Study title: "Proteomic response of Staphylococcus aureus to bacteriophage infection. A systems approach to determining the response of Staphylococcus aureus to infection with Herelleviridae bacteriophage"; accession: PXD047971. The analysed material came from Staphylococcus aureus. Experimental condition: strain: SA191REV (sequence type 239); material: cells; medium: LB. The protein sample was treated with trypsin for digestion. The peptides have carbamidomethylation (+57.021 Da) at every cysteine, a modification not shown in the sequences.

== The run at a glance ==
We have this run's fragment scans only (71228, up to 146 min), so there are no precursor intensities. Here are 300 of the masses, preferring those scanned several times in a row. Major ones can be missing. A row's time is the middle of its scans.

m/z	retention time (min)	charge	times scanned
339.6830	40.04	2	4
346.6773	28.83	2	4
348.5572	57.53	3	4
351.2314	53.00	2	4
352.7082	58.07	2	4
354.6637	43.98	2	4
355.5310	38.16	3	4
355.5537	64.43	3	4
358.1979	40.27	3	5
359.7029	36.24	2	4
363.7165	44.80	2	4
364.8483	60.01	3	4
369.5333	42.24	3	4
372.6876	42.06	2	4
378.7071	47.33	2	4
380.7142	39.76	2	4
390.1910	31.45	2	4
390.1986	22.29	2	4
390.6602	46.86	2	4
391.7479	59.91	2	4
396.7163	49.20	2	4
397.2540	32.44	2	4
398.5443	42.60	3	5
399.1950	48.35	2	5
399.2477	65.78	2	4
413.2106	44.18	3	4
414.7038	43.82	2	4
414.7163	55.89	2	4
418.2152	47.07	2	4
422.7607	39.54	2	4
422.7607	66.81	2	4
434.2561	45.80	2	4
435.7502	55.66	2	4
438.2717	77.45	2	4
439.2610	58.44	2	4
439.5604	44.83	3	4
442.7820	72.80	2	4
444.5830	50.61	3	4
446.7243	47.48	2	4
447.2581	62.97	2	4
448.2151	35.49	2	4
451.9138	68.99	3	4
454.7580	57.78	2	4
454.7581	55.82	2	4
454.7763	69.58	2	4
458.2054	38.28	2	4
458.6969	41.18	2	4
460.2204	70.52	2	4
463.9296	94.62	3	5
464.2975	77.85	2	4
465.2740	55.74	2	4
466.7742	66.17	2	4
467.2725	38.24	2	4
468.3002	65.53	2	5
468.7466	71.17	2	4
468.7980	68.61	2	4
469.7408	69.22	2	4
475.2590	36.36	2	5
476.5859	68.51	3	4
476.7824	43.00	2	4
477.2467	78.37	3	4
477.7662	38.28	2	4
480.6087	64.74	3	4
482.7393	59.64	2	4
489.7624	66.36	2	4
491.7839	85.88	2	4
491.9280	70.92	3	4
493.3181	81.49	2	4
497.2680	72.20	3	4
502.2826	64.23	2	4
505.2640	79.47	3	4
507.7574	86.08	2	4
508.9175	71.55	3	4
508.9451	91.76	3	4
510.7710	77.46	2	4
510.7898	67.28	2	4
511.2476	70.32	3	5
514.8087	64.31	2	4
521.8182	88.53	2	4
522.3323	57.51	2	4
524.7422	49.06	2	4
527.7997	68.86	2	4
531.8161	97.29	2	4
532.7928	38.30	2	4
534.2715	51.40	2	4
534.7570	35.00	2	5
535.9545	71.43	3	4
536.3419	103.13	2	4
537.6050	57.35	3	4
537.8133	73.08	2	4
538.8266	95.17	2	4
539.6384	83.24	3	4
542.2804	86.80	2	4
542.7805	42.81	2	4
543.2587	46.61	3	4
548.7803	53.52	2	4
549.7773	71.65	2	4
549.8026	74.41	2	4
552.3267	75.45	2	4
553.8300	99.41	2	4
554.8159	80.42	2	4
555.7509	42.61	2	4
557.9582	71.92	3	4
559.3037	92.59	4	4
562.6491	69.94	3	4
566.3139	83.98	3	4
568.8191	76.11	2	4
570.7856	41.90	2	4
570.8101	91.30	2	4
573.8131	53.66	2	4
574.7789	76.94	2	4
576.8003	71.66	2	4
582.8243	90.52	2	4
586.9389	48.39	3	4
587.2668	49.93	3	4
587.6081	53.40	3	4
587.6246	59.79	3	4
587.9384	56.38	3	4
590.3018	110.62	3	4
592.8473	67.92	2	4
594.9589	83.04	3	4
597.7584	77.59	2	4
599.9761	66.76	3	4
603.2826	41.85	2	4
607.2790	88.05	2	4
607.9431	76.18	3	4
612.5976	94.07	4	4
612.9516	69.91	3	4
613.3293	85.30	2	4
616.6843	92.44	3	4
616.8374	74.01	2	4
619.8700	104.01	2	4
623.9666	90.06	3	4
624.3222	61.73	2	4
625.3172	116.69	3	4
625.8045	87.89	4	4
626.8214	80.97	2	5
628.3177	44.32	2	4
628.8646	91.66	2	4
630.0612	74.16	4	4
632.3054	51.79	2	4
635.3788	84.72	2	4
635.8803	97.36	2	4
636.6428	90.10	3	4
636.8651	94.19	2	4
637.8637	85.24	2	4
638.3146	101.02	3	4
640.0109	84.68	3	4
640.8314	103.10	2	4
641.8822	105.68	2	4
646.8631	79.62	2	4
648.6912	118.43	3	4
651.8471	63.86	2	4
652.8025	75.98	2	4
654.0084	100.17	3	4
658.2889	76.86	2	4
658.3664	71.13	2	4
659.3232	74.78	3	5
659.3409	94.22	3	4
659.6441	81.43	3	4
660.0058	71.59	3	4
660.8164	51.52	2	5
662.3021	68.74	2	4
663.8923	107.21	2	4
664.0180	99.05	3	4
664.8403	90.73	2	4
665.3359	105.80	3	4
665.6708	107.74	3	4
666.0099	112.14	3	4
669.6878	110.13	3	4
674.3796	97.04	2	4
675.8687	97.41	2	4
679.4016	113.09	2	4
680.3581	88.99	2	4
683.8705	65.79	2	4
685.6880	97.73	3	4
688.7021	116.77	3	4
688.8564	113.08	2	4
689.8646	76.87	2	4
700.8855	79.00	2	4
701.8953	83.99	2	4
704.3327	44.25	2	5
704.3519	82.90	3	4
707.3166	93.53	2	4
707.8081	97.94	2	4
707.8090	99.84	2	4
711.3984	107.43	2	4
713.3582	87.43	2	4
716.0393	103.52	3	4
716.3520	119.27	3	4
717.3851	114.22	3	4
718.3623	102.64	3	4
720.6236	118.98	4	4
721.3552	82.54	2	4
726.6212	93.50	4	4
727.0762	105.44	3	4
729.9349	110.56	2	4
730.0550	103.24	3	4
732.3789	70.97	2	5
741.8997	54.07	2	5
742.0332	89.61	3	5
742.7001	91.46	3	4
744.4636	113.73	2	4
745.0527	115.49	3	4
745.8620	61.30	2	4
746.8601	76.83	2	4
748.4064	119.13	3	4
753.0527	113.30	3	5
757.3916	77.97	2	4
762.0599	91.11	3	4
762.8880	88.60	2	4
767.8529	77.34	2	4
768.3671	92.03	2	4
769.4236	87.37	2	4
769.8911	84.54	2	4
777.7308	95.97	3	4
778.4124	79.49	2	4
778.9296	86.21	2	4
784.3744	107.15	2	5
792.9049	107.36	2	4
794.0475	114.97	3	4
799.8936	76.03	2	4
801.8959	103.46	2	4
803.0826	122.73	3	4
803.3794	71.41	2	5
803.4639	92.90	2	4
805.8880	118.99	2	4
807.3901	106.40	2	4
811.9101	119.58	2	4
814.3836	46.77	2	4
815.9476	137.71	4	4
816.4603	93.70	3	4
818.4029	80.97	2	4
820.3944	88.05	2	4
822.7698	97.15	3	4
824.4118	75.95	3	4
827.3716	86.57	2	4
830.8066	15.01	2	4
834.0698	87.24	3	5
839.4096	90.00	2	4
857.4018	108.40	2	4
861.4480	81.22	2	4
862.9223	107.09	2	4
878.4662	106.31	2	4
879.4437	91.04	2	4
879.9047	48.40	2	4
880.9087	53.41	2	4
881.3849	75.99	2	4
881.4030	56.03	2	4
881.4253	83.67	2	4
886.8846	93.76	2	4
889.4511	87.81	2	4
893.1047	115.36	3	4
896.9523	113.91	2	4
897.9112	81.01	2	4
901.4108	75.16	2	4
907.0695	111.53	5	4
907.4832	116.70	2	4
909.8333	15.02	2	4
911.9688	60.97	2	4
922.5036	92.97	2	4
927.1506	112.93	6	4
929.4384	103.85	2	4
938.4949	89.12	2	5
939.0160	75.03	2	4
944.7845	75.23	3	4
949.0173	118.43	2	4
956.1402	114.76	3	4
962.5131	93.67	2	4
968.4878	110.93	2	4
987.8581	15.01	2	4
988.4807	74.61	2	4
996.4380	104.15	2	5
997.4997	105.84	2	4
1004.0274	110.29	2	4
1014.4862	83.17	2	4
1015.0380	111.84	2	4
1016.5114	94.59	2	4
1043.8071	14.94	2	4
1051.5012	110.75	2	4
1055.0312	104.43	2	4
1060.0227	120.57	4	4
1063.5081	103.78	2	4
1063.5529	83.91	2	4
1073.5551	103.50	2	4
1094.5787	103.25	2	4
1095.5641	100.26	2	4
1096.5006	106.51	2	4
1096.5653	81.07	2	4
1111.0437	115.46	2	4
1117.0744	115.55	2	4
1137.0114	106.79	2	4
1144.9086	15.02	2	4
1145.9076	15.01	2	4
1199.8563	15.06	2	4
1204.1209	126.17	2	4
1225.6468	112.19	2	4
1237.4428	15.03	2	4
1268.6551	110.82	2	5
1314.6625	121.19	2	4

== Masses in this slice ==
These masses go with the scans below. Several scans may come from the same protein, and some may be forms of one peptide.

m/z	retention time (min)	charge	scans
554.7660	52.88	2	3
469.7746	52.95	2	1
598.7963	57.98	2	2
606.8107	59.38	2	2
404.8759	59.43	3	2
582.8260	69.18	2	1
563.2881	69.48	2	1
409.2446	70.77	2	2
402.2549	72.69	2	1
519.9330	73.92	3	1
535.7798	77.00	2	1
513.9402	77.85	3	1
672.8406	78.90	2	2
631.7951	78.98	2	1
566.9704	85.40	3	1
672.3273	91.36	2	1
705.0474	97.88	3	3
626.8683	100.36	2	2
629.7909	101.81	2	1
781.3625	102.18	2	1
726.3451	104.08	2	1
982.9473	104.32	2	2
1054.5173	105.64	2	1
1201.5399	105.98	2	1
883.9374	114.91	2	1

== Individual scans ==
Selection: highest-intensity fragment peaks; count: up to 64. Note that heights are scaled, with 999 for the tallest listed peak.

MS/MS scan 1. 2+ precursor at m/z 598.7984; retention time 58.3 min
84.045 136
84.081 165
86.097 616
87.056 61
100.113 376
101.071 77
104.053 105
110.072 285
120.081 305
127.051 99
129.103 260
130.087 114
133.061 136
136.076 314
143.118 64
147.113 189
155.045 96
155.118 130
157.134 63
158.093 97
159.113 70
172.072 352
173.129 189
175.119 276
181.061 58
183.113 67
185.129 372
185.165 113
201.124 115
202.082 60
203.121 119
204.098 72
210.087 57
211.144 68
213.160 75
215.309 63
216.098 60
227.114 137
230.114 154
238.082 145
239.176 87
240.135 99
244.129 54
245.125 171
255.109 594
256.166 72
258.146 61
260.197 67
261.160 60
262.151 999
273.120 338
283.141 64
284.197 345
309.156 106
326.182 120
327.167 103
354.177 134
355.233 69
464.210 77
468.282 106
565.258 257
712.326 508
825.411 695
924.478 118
Peak annotations: y1 = 175.119 | y2 = 262.151 | y4 = 464.210 | y5 = 565.258 | y6 = 712.326 | y7 = 825.411 | y8 = 924.478 | b2 = 172.072 | b3 = 273.120 | y1-NH3 = 158.093 | b2-NH3 = 155.045 | b3-H2O = 255.109 | b4-H2O = 354.177 | a3 = 245.125 | TV-CO internal = 173.129 | TV-H2O internal = 183.113 | VL-CO internal = 185.165 | TV internal = 201.124 | VL internal = 213.160 | NT internal = 216.098 | LF internal = 261.160 | Imm-L/I = 86.097 | Imm-N = 87.056 | Imm-F = 120.081
Rank 1: GNTVLFTSDSR - 0.99
From: CDP-glycerol glycerophosphotransferase family protein (G0Y31_05435, A0A6G4N473)

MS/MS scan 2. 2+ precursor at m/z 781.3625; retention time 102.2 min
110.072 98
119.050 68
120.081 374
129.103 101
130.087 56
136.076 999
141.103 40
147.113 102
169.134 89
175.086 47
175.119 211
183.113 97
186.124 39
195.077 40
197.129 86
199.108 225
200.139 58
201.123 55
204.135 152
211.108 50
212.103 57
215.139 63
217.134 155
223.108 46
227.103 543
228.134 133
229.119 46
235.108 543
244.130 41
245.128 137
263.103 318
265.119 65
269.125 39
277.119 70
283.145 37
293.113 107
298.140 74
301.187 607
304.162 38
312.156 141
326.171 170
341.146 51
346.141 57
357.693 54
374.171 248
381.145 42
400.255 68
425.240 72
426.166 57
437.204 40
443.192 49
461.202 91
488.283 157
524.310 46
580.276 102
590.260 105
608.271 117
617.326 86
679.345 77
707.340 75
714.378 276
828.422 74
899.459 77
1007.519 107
Peak annotations: y1 = 147.113 | y2 = 204.135 | y3 = 301.187 | y4 = 400.255 | y9 = 1007.519 | b2 = 263.103 | b3 = 426.166 | y1-H2O = 129.103 | y1-NH3 = 130.087 | y2-H2O = 186.124 | y6-NH3 = 617.326 | a2 = 235.108 | VP-CO internal = 169.134 | VP internal = 197.129 | EP-CO internal = 199.108 | PF-CO internal = 217.134 | EP internal = 227.103 | PF internal = 245.128 | YE-CO internal = 265.119 | FE internal = 277.119 | YE internal = 293.113 | EPF internal = 374.171 | PFES internal = 461.202 | PFESF internal = 608.271 | PFESFV internal = 707.340 | Imm-F = 120.081 | Imm-Y = 136.076
Rank 1: DFYEPFESFVPGK - 0.99
From: a variant or close relative of CDP-glycerol glycerophosphotransferase family protein (G0Y31_05435, A0A6G4N473)
Likely interfering peptide: INPEVPVDLVIDHSVQVDSYANPEALER, charge 4, m/z 780.40; its peaks: y1 = 175.119 | b2 = 228.134 | y2 = 304.162 | y4 = 488.283 | y6 = 714.378 | y7 = 828.422 | y8 = 899.459

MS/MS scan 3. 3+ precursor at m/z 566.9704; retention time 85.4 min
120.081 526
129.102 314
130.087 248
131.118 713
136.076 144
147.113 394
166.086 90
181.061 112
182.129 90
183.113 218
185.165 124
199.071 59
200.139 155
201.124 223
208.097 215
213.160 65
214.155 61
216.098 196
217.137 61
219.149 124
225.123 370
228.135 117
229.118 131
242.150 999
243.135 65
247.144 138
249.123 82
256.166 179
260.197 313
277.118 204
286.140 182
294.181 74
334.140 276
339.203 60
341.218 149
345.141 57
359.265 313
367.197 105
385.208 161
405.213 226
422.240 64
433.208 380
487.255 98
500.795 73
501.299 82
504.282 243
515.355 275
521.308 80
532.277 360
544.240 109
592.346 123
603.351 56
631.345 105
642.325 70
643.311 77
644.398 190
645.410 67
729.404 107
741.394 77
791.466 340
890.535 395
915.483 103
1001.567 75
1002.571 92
Peak annotations: y1 = 147.113 | y2 = 294.181 | y3^2 = 183.113 | y4 = 422.240 | y5 = 521.308 | y6 = 592.346 | y7 = 729.404 | y8 = 915.483 | b2 = 216.098 | b3 = 345.141 | y1-H2O = 129.102 | y1-NH3 = 130.087 | y4-NH3 = 405.213 | y5-NH3 = 504.282 | b2-NH3 = 199.071 | AVG internal = 228.135 | Imm-F = 120.081
Rank 1: SQEVIQVWHAVGAFK - 0.99
From: CDP-glycerol glycerophosphotransferase family protein (G0Y31_05435, A0A6G4N473)
Likely interfering peptide: IQVFEGVVIK, charge 2, m/z 566.34; its peaks: b2 = 242.150 | y2 = 260.197 | b3 = 341.218 | y3 = 359.265 | y5 = 515.355 | y6 = 644.398 | y7 = 791.466 | y8 = 890.535

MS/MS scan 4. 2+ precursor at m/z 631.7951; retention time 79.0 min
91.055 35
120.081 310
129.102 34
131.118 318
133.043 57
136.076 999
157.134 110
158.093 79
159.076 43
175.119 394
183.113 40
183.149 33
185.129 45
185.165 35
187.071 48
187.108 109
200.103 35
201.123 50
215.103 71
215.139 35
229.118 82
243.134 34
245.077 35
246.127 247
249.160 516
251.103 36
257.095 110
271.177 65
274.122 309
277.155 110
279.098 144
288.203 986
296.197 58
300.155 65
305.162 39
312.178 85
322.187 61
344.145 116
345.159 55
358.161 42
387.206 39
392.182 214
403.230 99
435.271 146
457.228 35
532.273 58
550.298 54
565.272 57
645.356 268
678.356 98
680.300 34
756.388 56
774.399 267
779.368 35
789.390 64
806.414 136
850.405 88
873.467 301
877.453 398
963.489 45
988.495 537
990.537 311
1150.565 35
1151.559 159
Peak annotations: y1 = 175.119 | y2 = 312.178 | y8 = 988.495 | y9 = 1151.559 | y1-NH3 = 158.093 | b2-H2O = 257.095 | Imm-F = 120.081 | Imm-Y = 136.076
Rank 1: [-17.0265]-QYFIDVSDHR - 0.85
From: a variant or close relative of CDP-glycerol glycerophosphotransferase family protein (G0Y31_05435, A0A6G4N473)

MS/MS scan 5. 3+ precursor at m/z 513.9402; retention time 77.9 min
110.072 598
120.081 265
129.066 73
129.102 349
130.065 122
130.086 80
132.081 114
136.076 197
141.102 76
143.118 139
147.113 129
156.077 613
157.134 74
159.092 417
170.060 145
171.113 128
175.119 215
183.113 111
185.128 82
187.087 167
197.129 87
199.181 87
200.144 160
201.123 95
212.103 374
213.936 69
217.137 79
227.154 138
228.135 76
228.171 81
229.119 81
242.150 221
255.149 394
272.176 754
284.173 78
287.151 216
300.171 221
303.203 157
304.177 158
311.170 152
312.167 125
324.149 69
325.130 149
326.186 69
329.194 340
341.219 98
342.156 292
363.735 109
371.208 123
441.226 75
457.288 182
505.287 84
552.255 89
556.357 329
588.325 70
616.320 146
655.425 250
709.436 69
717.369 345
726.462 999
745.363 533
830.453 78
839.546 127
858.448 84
Peak annotations: y1 = 156.077 | y2 = 342.156 | y3 = 441.226 | b2 = 304.177 | b5 = 616.320 | b6 = 745.363 | b7 = 858.448 | y4-NH3 = 552.255 | b2-NH3 = 287.151 | a5 = 588.325 | a6 = 717.369 | a7 = 830.453 | IQV internal = 341.219 | Imm-H = 110.072 | Imm-F = 120.081 | Imm-W = 159.092
Rank 1: FRPSQEIIQVWH - 0.99
From: a variant or close relative of CDP-glycerol glycerophosphotransferase family protein (G0Y31_05435, A0A6G4N473)

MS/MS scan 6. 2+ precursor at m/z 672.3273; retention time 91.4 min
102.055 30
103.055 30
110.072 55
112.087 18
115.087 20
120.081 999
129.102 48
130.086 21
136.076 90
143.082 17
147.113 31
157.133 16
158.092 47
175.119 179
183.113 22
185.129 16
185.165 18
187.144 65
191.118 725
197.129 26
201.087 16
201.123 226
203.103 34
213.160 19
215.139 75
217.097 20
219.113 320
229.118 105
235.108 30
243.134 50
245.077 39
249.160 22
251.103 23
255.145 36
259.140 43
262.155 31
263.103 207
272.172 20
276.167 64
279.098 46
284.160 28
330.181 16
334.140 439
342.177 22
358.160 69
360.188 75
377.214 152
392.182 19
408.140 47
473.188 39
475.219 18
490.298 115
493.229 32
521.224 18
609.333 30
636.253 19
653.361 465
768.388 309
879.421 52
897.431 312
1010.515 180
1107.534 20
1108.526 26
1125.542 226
Peak annotations: y1 = 175.119 | y2 = 276.167 | y3 = 377.214 | y4 = 490.298 | y5 = 653.361 | y6 = 768.388 | y7 = 897.431 | y8 = 1010.515 | y9 = 1125.542 | b2 = 219.113 | b3 = 334.140 | y1-NH3 = 158.092 | y2-NH3 = 259.140 | y3-NH3 = 360.188 | y7-H2O = 879.421 | y9-H2O = 1107.534 | a2 = 191.118 | IT-CO internal = 187.144 | IT-H2O internal = 197.129 | DL-CO internal = 201.123 | TT internal = 203.103 | IT internal = 215.139 | DL internal = 229.118 | FD-CO internal = 235.108 | LE internal = 243.134 | ED internal = 245.077 | DY-CO internal = 251.103 | FD internal = 263.103 | DY internal = 279.098 | DLE internal = 358.160 | DYI internal = 392.182 | EDY internal = 408.140 | DLED internal = 473.188 | DYIT internal = 493.229 | LEDY internal = 521.224 | Imm-E = 102.055 | Imm-R-NH3 = 112.087 | Imm-F = 120.081 | Imm-Y = 136.076
Rank 1: AFDLEDYITTR - 0.99
From: CDP-glycerol glycerophosphotransferase family protein (G0Y31_05435, A0A6G4N473)

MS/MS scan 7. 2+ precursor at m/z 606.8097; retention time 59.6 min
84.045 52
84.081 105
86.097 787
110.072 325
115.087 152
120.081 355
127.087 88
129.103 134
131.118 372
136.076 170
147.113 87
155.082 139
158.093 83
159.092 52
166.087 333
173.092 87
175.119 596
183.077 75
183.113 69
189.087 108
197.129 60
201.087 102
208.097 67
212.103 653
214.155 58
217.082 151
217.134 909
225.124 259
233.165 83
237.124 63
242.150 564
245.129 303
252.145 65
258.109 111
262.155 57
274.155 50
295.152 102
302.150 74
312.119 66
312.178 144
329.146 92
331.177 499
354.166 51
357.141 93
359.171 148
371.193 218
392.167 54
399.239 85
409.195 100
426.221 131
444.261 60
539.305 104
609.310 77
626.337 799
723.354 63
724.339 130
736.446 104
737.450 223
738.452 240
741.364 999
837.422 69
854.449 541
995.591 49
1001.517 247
Peak annotations: y1 = 175.119 | y2 = 312.178 | y3 = 426.221 | y4 = 539.305 | y5 = 626.337 | y6 = 741.364 | y7 = 854.449 | y8 = 1001.517 | b3 = 212.103 | b4 = 359.171 | y1-NH3 = 158.093 | y2-NH3 = 295.152 | y3-NH3 = 409.195 | y5-NH3 = 609.310 | y6-H2O = 723.354 | y6-NH3 = 724.339 | y7-NH3 = 837.422 | a4 = 331.177 | GP-CO internal = 127.087 | GP internal = 155.082 | PF-CO internal = 217.134 | PF internal = 245.129 | GPF internal = 302.150 | Imm-L/I = 86.097 | Imm-H = 110.072 | Imm-F = 120.081
Rank 1: GGPFIDSLNHR - 0.99
From: CDP-glycerol glycerophosphotransferase family protein (G0Y31_05435, A0A6G4N473)

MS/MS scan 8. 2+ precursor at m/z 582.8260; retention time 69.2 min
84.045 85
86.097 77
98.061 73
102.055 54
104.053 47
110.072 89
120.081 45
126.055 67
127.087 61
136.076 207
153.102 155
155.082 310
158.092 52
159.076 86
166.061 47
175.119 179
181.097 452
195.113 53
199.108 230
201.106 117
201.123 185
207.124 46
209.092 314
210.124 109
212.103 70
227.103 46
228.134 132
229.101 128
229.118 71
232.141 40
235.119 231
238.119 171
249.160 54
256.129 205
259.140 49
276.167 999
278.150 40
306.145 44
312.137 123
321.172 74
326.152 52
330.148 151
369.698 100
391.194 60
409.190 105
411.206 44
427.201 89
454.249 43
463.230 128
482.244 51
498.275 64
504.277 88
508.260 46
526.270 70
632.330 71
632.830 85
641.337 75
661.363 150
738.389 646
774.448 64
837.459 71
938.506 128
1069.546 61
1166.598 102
Peak annotations: y1 = 175.119 | y3 = 391.194 | y4 = 504.277 | b2 = 201.123 | b6 = 661.363 | b7 = 774.448 | y1-NH3 = 158.092 | Imm-L/I = 86.097 | Imm-F = 120.081
Rank 1: TVFKANITDR - 0.45
From: CDP-glycerol glycerophosphotransferase family protein (G0Y31_05435, A0A6G4N473), if the peptide is right
Likely interfering peptide: EPPGTPPMTVPHLDTR, charge 3, m/z 582.29; its peaks: b2 = 227.103 | y2 = 276.167 | y5 = 641.337 | y6 = 738.389 | y7 = 837.459 | y8 = 938.506 | y9 = 1069.546 | y10 = 1166.598

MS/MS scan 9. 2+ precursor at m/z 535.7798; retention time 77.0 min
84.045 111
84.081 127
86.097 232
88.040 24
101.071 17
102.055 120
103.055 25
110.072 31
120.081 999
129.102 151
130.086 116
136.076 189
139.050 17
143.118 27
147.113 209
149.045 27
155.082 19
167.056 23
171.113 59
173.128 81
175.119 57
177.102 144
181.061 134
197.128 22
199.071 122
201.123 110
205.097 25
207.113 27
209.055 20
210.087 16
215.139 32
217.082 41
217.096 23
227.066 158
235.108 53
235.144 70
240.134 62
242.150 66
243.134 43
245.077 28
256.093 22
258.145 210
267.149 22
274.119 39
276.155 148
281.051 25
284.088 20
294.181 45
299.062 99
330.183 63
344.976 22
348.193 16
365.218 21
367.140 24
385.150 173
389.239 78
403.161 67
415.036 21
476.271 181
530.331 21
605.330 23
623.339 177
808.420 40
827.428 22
Peak annotations: y1 = 175.119 | y4 = 530.331 | y6 = 808.420 | a2 = 235.144 | Imm-E-H2O = 84.045 | Imm-L/I = 86.097 | Imm-D = 88.040 | Imm-E = 102.055 | Imm-Y = 136.076
Rank 1: YVYDELLR - 0.35
From: a variant or close relative of CDP-glycerol glycerophosphotransferase family protein (G0Y31_05435, A0A6G4N473), if the peptide is right
Likely interfering peptide: EDGFFSLEK, charge 2, m/z 536.25; its peaks: y1 = 147.113 | b2 = 245.077 | y2 = 276.155 | y3 = 389.239 | y4 = 476.271 | y5 = 623.339 | y7 = 827.428

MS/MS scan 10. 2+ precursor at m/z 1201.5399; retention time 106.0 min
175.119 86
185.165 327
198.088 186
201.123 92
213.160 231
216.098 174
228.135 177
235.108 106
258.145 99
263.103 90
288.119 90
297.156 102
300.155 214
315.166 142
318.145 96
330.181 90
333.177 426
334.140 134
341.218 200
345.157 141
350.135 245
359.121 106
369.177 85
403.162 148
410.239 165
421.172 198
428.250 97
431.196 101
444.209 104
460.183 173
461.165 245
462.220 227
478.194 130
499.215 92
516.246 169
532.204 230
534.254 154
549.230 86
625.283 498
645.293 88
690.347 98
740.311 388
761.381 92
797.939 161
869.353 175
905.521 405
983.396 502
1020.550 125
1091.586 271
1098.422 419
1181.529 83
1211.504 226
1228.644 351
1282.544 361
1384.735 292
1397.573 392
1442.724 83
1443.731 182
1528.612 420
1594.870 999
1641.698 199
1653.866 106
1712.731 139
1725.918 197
Peak annotations: y3 = 333.177 | y4 = 462.220 | y5 = 625.283 | y6 = 740.311 | y7 = 869.353 | y8 = 983.396 | y9 = 1098.422 | y10 = 1211.504 | y11 = 1282.544 | y12 = 1397.573 | y13 = 1528.612 | y14 = 1641.698 | y15 = 1712.731 | b2 = 213.160 | b3 = 341.218 | b4 = 428.250 | b6 = 690.347 | b7 = 761.381 | y2-H2O = 258.145 | y3-H2O = 315.166 | y4-H2O = 444.209 | b4-H2O = 410.239 | a2 = 185.165 | QS-H2O internal = 198.088 | QS internal = 216.098 | VQ internal = 228.135 | SF internal = 235.108 | FD internal = 263.103 | DAL internal = 300.155 | FDA internal = 334.140 | SFD internal = 350.135 | DNE internal = 359.121 | SFDA internal = 421.172 | DALM internal = 431.196 | QSFD internal = 478.194
Rank 1: IVQSFDALMDALDNEDYEGEK - 0.99
From: CDP-glycerol glycerophosphotransferase family protein (G0Y31_05435, A0A6G4N473)

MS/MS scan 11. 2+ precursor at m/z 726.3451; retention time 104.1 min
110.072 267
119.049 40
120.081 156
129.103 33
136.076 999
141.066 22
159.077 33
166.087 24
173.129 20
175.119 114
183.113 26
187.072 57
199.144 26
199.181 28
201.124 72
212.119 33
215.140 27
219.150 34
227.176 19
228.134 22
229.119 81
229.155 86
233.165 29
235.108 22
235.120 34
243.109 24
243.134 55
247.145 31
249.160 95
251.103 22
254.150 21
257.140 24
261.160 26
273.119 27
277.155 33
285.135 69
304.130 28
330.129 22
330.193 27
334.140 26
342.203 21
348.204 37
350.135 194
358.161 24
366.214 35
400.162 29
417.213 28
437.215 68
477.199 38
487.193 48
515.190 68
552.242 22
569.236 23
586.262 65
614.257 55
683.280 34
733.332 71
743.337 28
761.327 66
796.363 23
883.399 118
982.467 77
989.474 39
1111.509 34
Peak annotations: y2 = 229.155 | y3 = 366.214 | y6 = 743.337 | y8 = 989.474 | b2 = 187.072 | b3 = 350.135 | y3-H2O = 348.204 | a2 = 159.077 | FV-CO internal = 219.150 | IF-CO internal = 233.165 | HP internal = 235.120 | FV internal = 247.145 | YI-CO internal = 249.160 | FH-CO internal = 257.140 | IF internal = 261.160 | YI internal = 277.155 | FH internal = 285.135 | VDD internal = 330.129 | DFH internal = 400.162 | FVDD internal = 477.199 | DDFH internal = 515.190 | Imm-H = 110.072 | Imm-F = 120.081 | Imm-Y = 136.076
Rank 1: ADYIFVDDFHPL - 0.70
From: CDP-glycerol glycerophosphotransferase family protein (G0Y31_05435, A0A6G4N473), if the peptide is right

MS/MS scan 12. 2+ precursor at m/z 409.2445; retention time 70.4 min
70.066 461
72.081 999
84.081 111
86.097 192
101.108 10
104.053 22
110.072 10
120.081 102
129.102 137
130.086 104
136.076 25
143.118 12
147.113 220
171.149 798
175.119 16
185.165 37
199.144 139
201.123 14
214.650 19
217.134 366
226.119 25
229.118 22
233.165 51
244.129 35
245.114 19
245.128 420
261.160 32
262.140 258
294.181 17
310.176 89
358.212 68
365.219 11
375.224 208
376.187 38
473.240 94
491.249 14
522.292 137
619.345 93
Peak annotations: y1 = 147.113 | y2 = 262.140 | y3 = 375.224 | y4 = 522.292 | y5 = 619.345 | y5^2 = 310.176 | b2 = 199.144 | y1-H2O = 129.102 | y1-NH3 = 130.086 | y2-H2O = 244.129 | y2-NH3 = 245.114 | a2 = 171.149 | LD-CO internal = 201.123 | PF-CO internal = 217.134 | LD internal = 229.118 | FL-CO internal = 233.165 | PF internal = 245.128 | FL internal = 261.160 | PFL internal = 358.212 | FLD internal = 376.187 | PFLD internal = 473.240 | Imm-P = 70.066 | Imm-V = 72.081 | Imm-K-NH3 = 84.081 | Imm-L/I = 86.097 | Imm-K = 101.108 | Imm-F = 120.081
Rank 1: VVPFLDK - 0.99
From: a variant or close relative of CDP-glycerol glycerophosphotransferase family protein (G0Y31_05435, A0A6G4N473)

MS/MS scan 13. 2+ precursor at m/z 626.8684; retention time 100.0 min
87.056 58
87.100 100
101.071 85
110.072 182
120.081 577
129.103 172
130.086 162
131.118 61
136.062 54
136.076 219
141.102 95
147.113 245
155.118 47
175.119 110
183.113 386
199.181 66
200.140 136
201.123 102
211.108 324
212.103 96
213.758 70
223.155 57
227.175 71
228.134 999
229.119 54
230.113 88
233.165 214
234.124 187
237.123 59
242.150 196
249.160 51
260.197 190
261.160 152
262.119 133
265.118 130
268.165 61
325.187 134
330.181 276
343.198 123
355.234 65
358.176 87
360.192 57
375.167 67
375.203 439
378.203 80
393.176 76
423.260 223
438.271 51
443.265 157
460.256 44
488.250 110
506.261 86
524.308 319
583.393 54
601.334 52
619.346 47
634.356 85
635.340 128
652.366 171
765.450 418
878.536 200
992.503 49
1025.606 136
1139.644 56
Peak annotations: y1 = 147.113 | y2 = 260.197 | y3 = 423.260 | y4 = 524.308 | y5 = 652.366 | y6 = 765.450 | y7 = 878.536 | y8 = 1025.606 | y9 = 1139.644 | b2 = 228.134 | b3 = 375.203 | y1-H2O = 129.103 | y1-NH3 = 130.086 | y5-H2O = 634.356 | y5-NH3 = 635.340 | b2-NH3 = 211.108 | b3-NH3 = 358.176 | a2 = 200.140 | LL-CO internal = 199.181 | QT-H2O internal = 212.103 | LL internal = 227.175 | QT internal = 230.113 | FL-CO internal = 233.165 | NF-CO internal = 234.124 | TY-CO internal = 237.123 | LQ internal = 242.150 | FL internal = 261.160 | NF internal = 262.119 | TY internal = 265.118 | LQT-H2O internal = 325.187 | LQT internal = 343.198 | LLQ internal = 355.234 | TYL-H2O internal = 360.192 | QTY-H2O internal = 375.167 | TYL internal = 378.203 | QTY internal = 393.176 | LQTY internal = 506.261 | Imm-N = 87.056 | Imm-Q = 101.071 | Imm-F = 120.081 | Imm-Y = 136.076
Rank 1: INFLLQTYLK - 0.99
From: CDP-glycerol glycerophosphotransferase family protein (G0Y31_05435, A0A6G4N473)

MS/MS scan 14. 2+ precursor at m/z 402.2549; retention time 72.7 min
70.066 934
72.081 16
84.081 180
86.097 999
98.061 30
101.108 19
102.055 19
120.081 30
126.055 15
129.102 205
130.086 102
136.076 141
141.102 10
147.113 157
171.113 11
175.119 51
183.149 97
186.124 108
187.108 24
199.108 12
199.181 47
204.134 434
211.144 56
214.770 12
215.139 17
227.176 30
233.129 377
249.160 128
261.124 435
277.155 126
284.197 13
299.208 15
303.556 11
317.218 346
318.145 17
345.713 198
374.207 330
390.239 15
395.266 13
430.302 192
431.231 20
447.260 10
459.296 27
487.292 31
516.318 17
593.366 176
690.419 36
Peak annotations: y1 = 147.113 | y2 = 204.134 | y3 = 317.218 | y4 = 430.302 | y5 = 593.366 | y6 = 690.419 | y6^2 = 345.713 | b2 = 211.144 | b3 = 374.207 | b4 = 487.292 | y1-H2O = 129.102 | y1-NH3 = 130.086 | y2-H2O = 186.124 | y2-NH3 = 187.108 | y3-H2O = 299.208 | a2 = 183.149 | a4 = 459.296 | LG internal = 171.113 | LL-CO internal = 199.181 | LL internal = 227.176 | PY-CO internal = 233.129 | YL-CO internal = 249.160 | PY internal = 261.124 | YL internal = 277.155 | LLG internal = 284.197 | YLL internal = 390.239 | YLLG internal = 447.260 | Imm-P = 70.066 | Imm-K-NH3 = 84.081 | Imm-L/I = 86.097 | Imm-K = 101.108 | Imm-Y = 136.076
Rank 1: LPYLLGK - 0.99
From: CDP-glycerol glycerophosphotransferase family protein (G0Y31_05435, A0A6G4N473)

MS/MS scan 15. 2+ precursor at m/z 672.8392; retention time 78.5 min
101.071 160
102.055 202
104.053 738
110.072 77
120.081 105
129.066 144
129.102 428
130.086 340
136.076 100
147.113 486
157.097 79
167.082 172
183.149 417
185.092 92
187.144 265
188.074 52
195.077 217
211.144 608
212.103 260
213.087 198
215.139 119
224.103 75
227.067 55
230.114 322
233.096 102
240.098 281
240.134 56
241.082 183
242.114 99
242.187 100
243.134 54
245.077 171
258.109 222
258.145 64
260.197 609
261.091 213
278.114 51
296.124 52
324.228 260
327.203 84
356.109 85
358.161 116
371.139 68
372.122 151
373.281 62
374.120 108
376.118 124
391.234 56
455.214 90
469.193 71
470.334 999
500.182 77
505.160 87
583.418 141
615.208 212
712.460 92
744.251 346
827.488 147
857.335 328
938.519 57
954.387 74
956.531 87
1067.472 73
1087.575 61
Peak annotations: y1 = 147.113 | y2 = 260.197 | y3 = 373.281 | y4 = 470.334 | y5 = 583.418 | y6 = 712.460 | y7 = 827.488 | y8 = 956.531 | y9 = 1087.575 | b2 = 258.109 | y1-H2O = 129.102 | y1-NH3 = 130.086 | y2-H2O = 242.187 | y8-H2O = 938.519 | b2-H2O = 240.098 | b2-NH3 = 241.082 | b3-H2O = 371.139 | b3-NH3 = 372.122 | b4-H2O = 500.182 | b5-H2O = 615.208 | b6-H2O = 744.251 | b7-H2O = 857.335 | b8-H2O = 954.387 | b9-H2O = 1067.472 | a1 = 101.071 | a2 = 230.114 | LP-CO internal = 183.149 | LP internal = 211.144 | EL-CO internal = 215.139 | ED-H2O internal = 227.067 | EM-CO internal = 233.096 | EL internal = 243.134 | ED internal = 245.077 | EM internal = 261.091 | LPI internal = 324.228 | EDE-H2O internal = 356.109 | DEL internal = 358.161 | EDE internal = 374.120 | MED internal = 376.118 | DELP internal = 455.214 | EMED internal = 505.160 | Imm-E = 102.055 | Imm-M = 104.053
Rank 1: QEMEDELPIIK - 0.99
From: CDP-glycerol glycerophosphotransferase family protein (G0Y31_05435, A0A6G4N473)

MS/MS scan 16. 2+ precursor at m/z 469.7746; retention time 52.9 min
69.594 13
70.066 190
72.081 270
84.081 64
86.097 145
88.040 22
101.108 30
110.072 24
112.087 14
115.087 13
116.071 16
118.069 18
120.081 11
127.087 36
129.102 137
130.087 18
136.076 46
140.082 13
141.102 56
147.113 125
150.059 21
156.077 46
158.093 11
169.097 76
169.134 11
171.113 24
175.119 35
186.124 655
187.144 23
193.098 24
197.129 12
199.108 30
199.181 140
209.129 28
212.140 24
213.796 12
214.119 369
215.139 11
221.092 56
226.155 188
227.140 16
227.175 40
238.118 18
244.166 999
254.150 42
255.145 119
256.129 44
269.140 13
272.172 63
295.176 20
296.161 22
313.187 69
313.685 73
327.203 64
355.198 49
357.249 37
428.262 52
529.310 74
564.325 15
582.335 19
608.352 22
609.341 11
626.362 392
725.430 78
Peak annotations: y1 = 175.119 | y2 = 272.172 | y4 = 428.262 | y5 = 529.310 | y6 = 626.362 | y6^2 = 313.685 | y7 = 725.430 | b2 = 214.119 | b3 = 313.187 | y1-NH3 = 158.093 | y2-NH3 = 255.145 | y6-H2O = 608.352 | y6-NH3 = 609.341 | b3-H2O = 295.176 | b3-NH3 = 296.161 | a2 = 186.124 | VP-CO internal = 169.134 | PT-CO internal = 171.113 | VP internal = 197.129 | PT internal = 199.108 | PTG-H2O internal = 238.118 | GVP internal = 254.150 | PTG internal = 256.129 | VPTG internal = 355.198 | Imm-P = 70.066 | Imm-V = 72.081 | Imm-R-NH3 = 112.087
Rank 1: NVVPTGVPR - 0.99
From: CDP-glycerol glycerophosphotransferase family protein (G0Y31_05435, A0A6G4N473)

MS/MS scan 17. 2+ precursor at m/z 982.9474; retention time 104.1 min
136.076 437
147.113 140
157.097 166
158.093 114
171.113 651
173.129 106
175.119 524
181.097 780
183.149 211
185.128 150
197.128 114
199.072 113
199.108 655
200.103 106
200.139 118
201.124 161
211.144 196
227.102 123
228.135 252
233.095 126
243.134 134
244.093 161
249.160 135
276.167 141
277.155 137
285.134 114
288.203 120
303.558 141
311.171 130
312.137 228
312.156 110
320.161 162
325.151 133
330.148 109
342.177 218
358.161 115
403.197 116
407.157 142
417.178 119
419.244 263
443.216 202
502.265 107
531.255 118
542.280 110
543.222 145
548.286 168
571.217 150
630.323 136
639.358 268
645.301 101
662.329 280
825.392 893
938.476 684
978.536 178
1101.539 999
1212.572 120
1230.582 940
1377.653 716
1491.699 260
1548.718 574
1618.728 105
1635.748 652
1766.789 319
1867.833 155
Peak annotations: y1 = 175.119 | y2 = 288.203 | y3 = 419.244 | y4 = 548.286 | y5 = 662.329 | y6 = 825.392 | y7 = 938.476 | y8 = 1101.539 | y9 = 1230.582 | y10 = 1377.653 | y11 = 1491.699 | y12 = 1548.718 | y13 = 1635.748 | y14 = 1766.789 | y15 = 1867.833 | b2 = 199.108 | b3 = 330.148 | b4 = 417.178 | y1-NH3 = 158.093 | y4-NH3 = 531.255 | y5-NH3 = 645.301 | y9-H2O = 1212.572 | y13-NH3 = 1618.728 | b2-H2O = 181.097 | b3-H2O = 312.137 | b6-NH3 = 571.217 | a2 = 171.113 | TM internal = 233.095 | NE internal = 244.093 | YI-CO internal = 249.160 | YI internal = 277.155 | YNE internal = 407.157 | Imm-Y = 136.076
Rank 1: PTMSGNFEYIYNEMLR - 0.99
From: CDP-glycerol glycerophosphotransferase family protein (G0Y31_05435, A0A6G4N473)

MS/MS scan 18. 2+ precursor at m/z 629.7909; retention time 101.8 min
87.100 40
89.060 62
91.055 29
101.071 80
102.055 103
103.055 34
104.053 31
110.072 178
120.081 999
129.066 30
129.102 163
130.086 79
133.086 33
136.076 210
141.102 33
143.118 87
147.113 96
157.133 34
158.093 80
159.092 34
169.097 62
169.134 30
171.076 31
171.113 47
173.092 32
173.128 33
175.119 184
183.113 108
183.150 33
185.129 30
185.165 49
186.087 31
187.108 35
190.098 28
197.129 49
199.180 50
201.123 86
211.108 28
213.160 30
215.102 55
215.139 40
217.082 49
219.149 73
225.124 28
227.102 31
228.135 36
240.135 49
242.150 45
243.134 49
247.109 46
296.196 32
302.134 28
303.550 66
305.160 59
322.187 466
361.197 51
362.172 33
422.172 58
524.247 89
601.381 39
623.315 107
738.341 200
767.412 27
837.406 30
Peak annotations: y1 = 175.119 | y2 = 322.187 | y4 = 524.247 | y5 = 623.315 | y6 = 738.341 | y7 = 837.406 | b3 = 422.172 | y1-NH3 = 158.093 | y2-NH3 = 305.160 | a2 = 247.109 | VS-H2O internal = 169.097 | VS internal = 187.108 | VD internal = 215.102 | DVS internal = 302.134 | FVD internal = 362.172 | Imm-Q = 101.071 | Imm-F = 120.081 | Imm-Y = 136.076
Rank 1: [-17.0265]-QYFVDVSDFR - 0.99
From: CDP-glycerol glycerophosphotransferase family protein (G0Y31_05435, A0A6G4N473)

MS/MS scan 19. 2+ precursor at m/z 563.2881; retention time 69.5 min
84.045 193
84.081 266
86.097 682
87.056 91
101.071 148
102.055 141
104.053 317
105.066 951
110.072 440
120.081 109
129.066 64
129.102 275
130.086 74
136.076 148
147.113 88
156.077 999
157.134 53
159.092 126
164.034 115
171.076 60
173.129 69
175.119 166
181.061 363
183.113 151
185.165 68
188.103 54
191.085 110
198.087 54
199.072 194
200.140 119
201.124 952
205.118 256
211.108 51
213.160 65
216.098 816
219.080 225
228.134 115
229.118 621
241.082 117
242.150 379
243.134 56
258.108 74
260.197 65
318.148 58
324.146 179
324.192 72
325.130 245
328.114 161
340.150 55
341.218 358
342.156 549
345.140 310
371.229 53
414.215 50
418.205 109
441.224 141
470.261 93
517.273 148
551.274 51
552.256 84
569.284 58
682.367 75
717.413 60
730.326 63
Against scan 3, the neutral mass is about 573.33 Da lighter. The peaks in common include that scan's b2 and b3. Moved by the same mass: that scan's y7 to 156.077 (y1 here), y8 to 342.156 (y2 here).
Peak annotations: y1 = 156.077 | y2 = 342.156 | y3 = 441.224 | y4 = 569.284 | y5 = 682.367 | b2 = 216.098 | b3 = 345.140 | y2-H2O = 324.146 | y4-H2O = 551.274 | y4-NH3 = 552.256 | b2-H2O = 198.087 | b2-NH3 = 199.072 | b3-NH3 = 328.114 | a2 = 188.103 | VIQ internal = 341.218 | QVW internal = 414.215 | QEVI internal = 470.261 | Imm-E-H2O = 84.045 | Imm-L/I = 86.097 | Imm-Q = 101.071 | Imm-E = 102.055 | Imm-H = 110.072 | Imm-W = 159.092
Rank 1: SQEVIQVWH - 0.99
From: CDP-glycerol glycerophosphotransferase family protein (G0Y31_05435, A0A6G4N473)

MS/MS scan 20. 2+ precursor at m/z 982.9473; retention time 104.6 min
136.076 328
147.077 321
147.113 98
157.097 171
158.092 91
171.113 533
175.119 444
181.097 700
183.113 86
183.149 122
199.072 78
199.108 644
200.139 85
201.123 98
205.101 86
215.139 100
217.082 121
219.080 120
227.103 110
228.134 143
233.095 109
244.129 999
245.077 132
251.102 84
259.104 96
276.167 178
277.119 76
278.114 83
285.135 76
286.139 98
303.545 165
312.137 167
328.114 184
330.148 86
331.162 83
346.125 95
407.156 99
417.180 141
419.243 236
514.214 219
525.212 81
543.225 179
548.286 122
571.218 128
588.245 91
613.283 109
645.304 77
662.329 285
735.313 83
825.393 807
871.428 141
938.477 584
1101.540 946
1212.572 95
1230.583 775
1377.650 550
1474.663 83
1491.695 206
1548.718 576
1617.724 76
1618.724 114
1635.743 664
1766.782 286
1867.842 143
Same precursor as scan 17 and at about the same time. Recurring here: scan 17's y8, y9, y10, y11, y12, y13, y14 and y15.
Peak annotations: y1 = 175.119 | y3 = 419.243 | y4 = 548.286 | y5 = 662.329 | y6 = 825.393 | y7 = 938.477 | y8 = 1101.540 | y9 = 1230.583 | y10 = 1377.650 | y11 = 1491.695 | y12 = 1548.718 | y13 = 1635.743 | y14 = 1766.782 | y15 = 1867.842 | b2 = 199.108 | b3 = 330.148 | b4 = 417.180 | b6 = 588.245 | b7 = 735.313 | y1-NH3 = 158.092 | y5-NH3 = 645.304 | y9-H2O = 1212.572 | y11-NH3 = 1474.663 | y13-H2O = 1617.724 | y13-NH3 = 1618.724 | b2-H2O = 181.097 | b3-H2O = 312.137 | b6-NH3 = 571.218 | a2 = 171.113 | TM-CO internal = 205.101 | MS internal = 219.080 | TM internal = 233.095 | SGN internal = 259.104 | FE internal = 277.119 | YN internal = 278.114 | YNE internal = 407.156 | Imm-Y = 136.076
Rank 1: PTMSGNFEYIYNEMLR - 0.99
From: CDP-glycerol glycerophosphotransferase family protein (G0Y31_05435, A0A6G4N473)

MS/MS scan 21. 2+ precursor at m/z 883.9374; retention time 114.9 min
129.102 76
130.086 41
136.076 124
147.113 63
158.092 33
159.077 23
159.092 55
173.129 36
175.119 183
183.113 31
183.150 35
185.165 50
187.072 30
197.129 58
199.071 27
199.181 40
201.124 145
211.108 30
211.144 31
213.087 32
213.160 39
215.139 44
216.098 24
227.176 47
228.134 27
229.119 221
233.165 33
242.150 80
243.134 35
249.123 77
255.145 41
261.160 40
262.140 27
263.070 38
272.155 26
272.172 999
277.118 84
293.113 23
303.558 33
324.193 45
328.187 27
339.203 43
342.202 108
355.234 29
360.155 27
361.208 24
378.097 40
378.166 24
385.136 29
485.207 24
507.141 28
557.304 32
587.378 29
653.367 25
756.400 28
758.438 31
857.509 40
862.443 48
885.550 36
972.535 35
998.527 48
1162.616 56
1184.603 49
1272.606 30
Peak annotations: y1 = 175.119 | y5 = 653.367 | y10 = 1272.606 | b2 = 261.160 | y1-NH3 = 158.092 | a2 = 233.165 | Imm-Y = 136.076
Rank 1: IFYAFDLEDYITTR - 0.90
From: CDP-glycerol glycerophosphotransferase family protein (G0Y31_05435, A0A6G4N473)
Likely interfering peptide: EVILQWLEQAGIDPR, charge 2, m/z 883.98; its peaks: b2 = 229.119 | y2 = 272.172 | b3 = 342.202 | y5 = 557.304 | y7 = 756.400 | y9 = 998.527 | y10 = 1184.603

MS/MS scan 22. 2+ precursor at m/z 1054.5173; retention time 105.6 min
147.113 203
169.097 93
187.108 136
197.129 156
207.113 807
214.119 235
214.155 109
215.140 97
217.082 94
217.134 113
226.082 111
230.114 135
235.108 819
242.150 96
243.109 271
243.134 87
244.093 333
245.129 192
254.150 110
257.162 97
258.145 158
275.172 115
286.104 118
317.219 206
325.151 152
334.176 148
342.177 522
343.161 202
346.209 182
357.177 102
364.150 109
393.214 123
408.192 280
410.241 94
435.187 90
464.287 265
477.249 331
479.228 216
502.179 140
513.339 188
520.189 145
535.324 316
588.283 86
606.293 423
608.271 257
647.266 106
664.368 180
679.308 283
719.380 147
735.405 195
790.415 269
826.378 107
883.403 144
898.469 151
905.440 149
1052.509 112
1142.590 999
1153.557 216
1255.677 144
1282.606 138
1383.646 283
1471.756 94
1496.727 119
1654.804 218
Peak annotations: y1 = 147.113 | y3 = 317.219 | y4 = 464.287 | y5 = 535.324 | y6 = 664.368 | y7 = 735.405 | y8 = 898.469 | y10 = 1142.590 | y11 = 1255.677 | y13 = 1471.756 | b2 = 235.108 | b3 = 334.176 | a2 = 207.113 | YAE internal = 364.150 | PFY internal = 408.192 | YAEA internal = 435.187 | PFYA internal = 479.228 | PFYAE internal = 608.271 | PFYAEA internal = 679.308
Rank 1: AYVSSETDIPFYAEAFGIK - 0.99
From: CDP-glycerol glycerophosphotransferase family protein (G0Y31_05435, A0A6G4N473)
Likely interfering peptide: VNQIGTLTETFDAIEMAQK, charge 2, m/z 1055.03; its peaks: b2 = 214.119 | y2 = 275.172 | b3 = 342.177 | y3 = 346.209 | y4 = 477.249 | y5 = 606.293 | y6 = 719.380 | y7 = 790.415 | y8 = 905.440 | y9 = 1052.509 | y10 = 1153.557 | y11 = 1282.606 | y12 = 1383.646 | y13 = 1496.727 | y15 = 1654.804

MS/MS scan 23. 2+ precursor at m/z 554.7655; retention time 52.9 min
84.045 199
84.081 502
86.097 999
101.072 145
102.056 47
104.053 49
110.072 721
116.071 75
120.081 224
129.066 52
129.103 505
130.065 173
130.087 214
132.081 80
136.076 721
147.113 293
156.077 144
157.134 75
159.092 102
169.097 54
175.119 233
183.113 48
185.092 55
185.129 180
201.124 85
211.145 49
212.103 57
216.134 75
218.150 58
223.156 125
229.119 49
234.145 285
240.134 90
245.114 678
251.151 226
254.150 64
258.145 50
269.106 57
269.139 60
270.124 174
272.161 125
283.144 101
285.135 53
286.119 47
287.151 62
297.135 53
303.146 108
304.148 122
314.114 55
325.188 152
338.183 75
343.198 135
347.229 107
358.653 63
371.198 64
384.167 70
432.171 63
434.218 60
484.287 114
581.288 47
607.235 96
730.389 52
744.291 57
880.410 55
Peak annotations: y1 = 175.119 | y3 = 434.218 | y4 = 581.288 | y7 = 880.410 | b2 = 229.119 | a2 = 201.124 | a3 = 258.145 | Imm-Q-NH3 = 84.045 | Imm-L/I = 86.097 | Imm-Q = 101.072 | Imm-F = 120.081
Rank 1: IDGNQFVCR - 0.95
From: CDP-glycerol glycerophosphotransferase family protein (G0Y31_05435, A0A6G4N473)

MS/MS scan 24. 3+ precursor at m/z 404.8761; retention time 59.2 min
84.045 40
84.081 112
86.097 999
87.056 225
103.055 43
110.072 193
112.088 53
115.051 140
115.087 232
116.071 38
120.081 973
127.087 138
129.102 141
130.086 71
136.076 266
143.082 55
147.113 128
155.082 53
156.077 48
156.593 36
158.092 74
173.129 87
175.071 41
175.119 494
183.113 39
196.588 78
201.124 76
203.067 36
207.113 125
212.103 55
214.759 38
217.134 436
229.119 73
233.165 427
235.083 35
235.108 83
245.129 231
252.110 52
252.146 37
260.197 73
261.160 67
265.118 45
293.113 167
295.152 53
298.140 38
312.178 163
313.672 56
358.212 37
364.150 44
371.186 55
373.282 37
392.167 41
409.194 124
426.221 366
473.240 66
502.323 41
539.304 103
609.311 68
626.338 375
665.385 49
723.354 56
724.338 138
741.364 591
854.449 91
The same neutral mass as scan 7, in a different charge state and at about the same time. The peaks in common include scan 7's b3, y1, y2, y3, y4, y5, y6 and y7.
Peak annotations: y1 = 175.119 | y2 = 312.178 | y2^2 = 156.593 | y3 = 426.221 | y4 = 539.304 | y5 = 626.338 | y5^2 = 313.672 | y6 = 741.364 | y6^2 = 371.186 | y7 = 854.449 | b2 = 115.051 | b3 = 212.103 | y1-NH3 = 158.092 | y2-NH3 = 295.152 | y3-NH3 = 409.194 | y5-NH3 = 609.311 | y6-H2O = 723.354 | y6-NH3 = 724.338 | a2 = 87.056 | GP-CO internal = 127.087 | GP internal = 155.082 | SL-CO internal = 173.129 | DS-CO internal = 175.071 | SL-H2O internal = 183.113 | SL internal = 201.124 | DS internal = 203.067 | PF-CO internal = 217.134 | ID internal = 229.119 | FI-CO internal = 233.165 | PF internal = 245.129 | NH internal = 252.110 | FI internal = 261.160 | PFI internal = 358.212 | PFID internal = 473.240 | Imm-L/I = 86.097 | Imm-H = 110.072 | Imm-R-NH3 = 112.088 | Imm-F = 120.081
Rank 1: GGPFIDSLNHR - 0.99
From: CDP-glycerol glycerophosphotransferase family protein (G0Y31_05435, A0A6G4N473)

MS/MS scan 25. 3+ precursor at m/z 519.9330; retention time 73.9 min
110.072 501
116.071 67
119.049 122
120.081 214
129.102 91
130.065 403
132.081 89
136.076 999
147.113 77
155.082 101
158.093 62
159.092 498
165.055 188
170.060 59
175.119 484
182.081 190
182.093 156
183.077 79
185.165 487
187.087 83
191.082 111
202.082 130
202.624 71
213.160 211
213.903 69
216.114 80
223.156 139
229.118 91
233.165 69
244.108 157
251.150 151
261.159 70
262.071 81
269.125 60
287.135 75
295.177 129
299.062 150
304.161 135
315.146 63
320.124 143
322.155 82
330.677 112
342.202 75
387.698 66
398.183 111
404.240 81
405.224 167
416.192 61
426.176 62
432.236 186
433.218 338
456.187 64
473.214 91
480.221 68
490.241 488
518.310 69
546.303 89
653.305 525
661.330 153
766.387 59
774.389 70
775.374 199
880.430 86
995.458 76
Peak annotations: y1 = 175.119 | y2 = 304.161 | y3 = 490.241 | y4 = 653.305 | y5 = 766.387 | y6 = 880.430 | y7 = 995.458 | y1-NH3 = 158.093 | y2-NH3 = 287.135 | y3-NH3 = 473.214 | b2-H2O = 182.093 | b2-NH3 = 183.077 | b3-H2O = 295.177 | b4-H2O = 432.236 | b4-NH3 = 433.218 | b5-NH3 = 546.303 | b6-NH3 = 661.330 | b6-H2O^2 = 330.677 | b7-H2O = 774.389 | b7-NH3 = 775.374 | b7-H2O^2 = 387.698 | IH-CO internal = 223.156 | ID internal = 229.118 | IH internal = 251.150 | HIDN internal = 480.221 | Imm-H = 110.072 | Imm-Y = 136.076 | Imm-W = 159.092
Rank 1: QAIHIDNIYWER - 0.99
From: a variant or close relative of CDP-glycerol glycerophosphotransferase family protein (G0Y31_05435, A0A6G4N473)

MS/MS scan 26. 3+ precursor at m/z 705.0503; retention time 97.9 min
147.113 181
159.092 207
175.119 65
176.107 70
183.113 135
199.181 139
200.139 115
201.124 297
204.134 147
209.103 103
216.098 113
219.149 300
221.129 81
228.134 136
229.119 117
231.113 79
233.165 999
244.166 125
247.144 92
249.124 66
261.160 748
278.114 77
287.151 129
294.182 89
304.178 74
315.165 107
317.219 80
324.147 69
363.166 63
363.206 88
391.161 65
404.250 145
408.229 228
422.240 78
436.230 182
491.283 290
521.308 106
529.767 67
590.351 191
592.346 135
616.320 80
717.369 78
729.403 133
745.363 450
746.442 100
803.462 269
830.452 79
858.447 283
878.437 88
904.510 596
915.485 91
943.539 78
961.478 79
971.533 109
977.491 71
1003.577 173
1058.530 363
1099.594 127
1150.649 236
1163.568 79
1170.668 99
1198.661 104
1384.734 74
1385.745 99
Compared with scan 5, this peptide measures about 573.33 Da heavier. The peaks in common include scan 5's b2, b5, b6 and b7. Shifted by that mass: scan 5's y1 to 729.403 (y7 here), y2 to 915.485 (y8 here).
Peak annotations: y1 = 147.113 | y2 = 294.182 | y3^2 = 183.113 | y4 = 422.240 | y5 = 521.308 | y5^2 = 261.160 | y6 = 592.346 | y7 = 729.403 | y8 = 915.485 | b2 = 304.178 | b5 = 616.320 | b6 = 745.363 | b7 = 858.447 | b8 = 971.533 | b9 = 1099.594 | b10 = 1198.661 | b11 = 1384.734 | b2-NH3 = 287.151 | a6 = 717.369 | a7 = 830.452 | a8 = 943.539 | a10 = 1170.668 | AVG internal = 228.134 | Imm-W = 159.092 | b11 13C = 1385.745
Rank 1: FRPSQEIIQVWHAVGAFK - 0.99
From: a variant or close relative of CDP-glycerol glycerophosphotransferase family protein (G0Y31_05435, A0A6G4N473)
Likely interfering peptide: FIFVTGGVVSSLGK, charge 2, m/z 705.90; its peaks: y2 = 204.134 | y3 = 317.219 | y4 = 404.250 | b3 = 408.229 | y5 = 491.283 | y6 = 590.351 | y8 = 746.442 | y9 = 803.462 | y10 = 904.510 | y11 = 1003.577 | y12 = 1150.649

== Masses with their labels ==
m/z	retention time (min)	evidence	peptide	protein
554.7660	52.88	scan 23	IDGNQFVCR	CDP-glycerol glycerophosphotransferase family protein (A0A6G4N473)
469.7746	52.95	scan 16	NVVPTGVPR	CDP-glycerol glycerophosphotransferase family protein (A0A6G4N473)
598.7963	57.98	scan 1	GNTVLFTSDSR	CDP-glycerol glycerophosphotransferase family protein (A0A6G4N473)
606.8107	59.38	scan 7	GGPFIDSLNHR	CDP-glycerol glycerophosphotransferase family protein (A0A6G4N473)
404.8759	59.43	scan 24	GGPFIDSLNHR	CDP-glycerol glycerophosphotransferase family protein (A0A6G4N473)
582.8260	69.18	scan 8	TVFKANITDR (only a guess)	CDP-glycerol glycerophosphotransferase family protein (A0A6G4N473), if the peptide is right
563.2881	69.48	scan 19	SQEVIQVWH	CDP-glycerol glycerophosphotransferase family protein (A0A6G4N473)
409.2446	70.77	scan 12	VVPFLDK	a variant or close relative of CDP-glycerol glycerophosphotransferase family protein (A0A6G4N473)
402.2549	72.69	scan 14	LPYLLGK	CDP-glycerol glycerophosphotransferase family protein (A0A6G4N473)
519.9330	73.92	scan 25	QAIHIDNIYWER	a variant or close relative of CDP-glycerol glycerophosphotransferase family protein (A0A6G4N473)
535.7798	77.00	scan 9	YVYDELLR (only a guess)	a variant or close relative of CDP-glycerol glycerophosphotransferase family protein (A0A6G4N473), if the peptide is right
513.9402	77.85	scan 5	FRPSQEIIQVWH	a variant or close relative of CDP-glycerol glycerophosphotransferase family protein (A0A6G4N473)
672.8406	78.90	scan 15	QEMEDELPIIK	CDP-glycerol glycerophosphotransferase family protein (A0A6G4N473)
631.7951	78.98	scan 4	[-17.0265]-QYFIDVSDHR	a variant or close relative of CDP-glycerol glycerophosphotransferase family protein (A0A6G4N473)
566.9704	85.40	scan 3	SQEVIQVWHAVGAFK	CDP-glycerol glycerophosphotransferase family protein (A0A6G4N473)
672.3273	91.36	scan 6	AFDLEDYITTR	CDP-glycerol glycerophosphotransferase family protein (A0A6G4N473)
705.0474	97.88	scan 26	FRPSQEIIQVWHAVGAFK	a variant or close relative of CDP-glycerol glycerophosphotransferase family protein (A0A6G4N473)
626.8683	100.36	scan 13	INFLLQTYLK	CDP-glycerol glycerophosphotransferase family protein (A0A6G4N473)
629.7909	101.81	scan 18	[-17.0265]-QYFVDVSDFR	CDP-glycerol glycerophosphotransferase family protein (A0A6G4N473)
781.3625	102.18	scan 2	DFYEPFESFVPGK	a variant or close relative of CDP-glycerol glycerophosphotransferase family protein (A0A6G4N473)
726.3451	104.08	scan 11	ADYIFVDDFHPL (uncertain)	CDP-glycerol glycerophosphotransferase family protein (A0A6G4N473), if the peptide is right
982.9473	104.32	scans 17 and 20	PTMSGNFEYIYNEMLR	CDP-glycerol glycerophosphotransferase family protein (A0A6G4N473)
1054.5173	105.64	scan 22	AYVSSETDIPFYAEAFGIK	CDP-glycerol glycerophosphotransferase family protein (A0A6G4N473)
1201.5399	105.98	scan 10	IVQSFDALMDALDNEDYEGEK	CDP-glycerol glycerophosphotransferase family protein (A0A6G4N473)
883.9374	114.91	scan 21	IFYAFDLEDYITTR	CDP-glycerol glycerophosphotransferase family protein (A0A6G4N473)

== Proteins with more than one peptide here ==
- Scans 1, 2, 3, 4, 5, 6, 7, 10, 12, 13, 14, 15, 16, 17, 18, 19, 20, 21, 22, 23, 24, 25 and 26: 21 peptides of CDP-glycerol glycerophosphotransferase family protein (G0Y31_05435, A0A6G4N473) or of its close relatives. Scans 8, 9 and 11 may belong here too.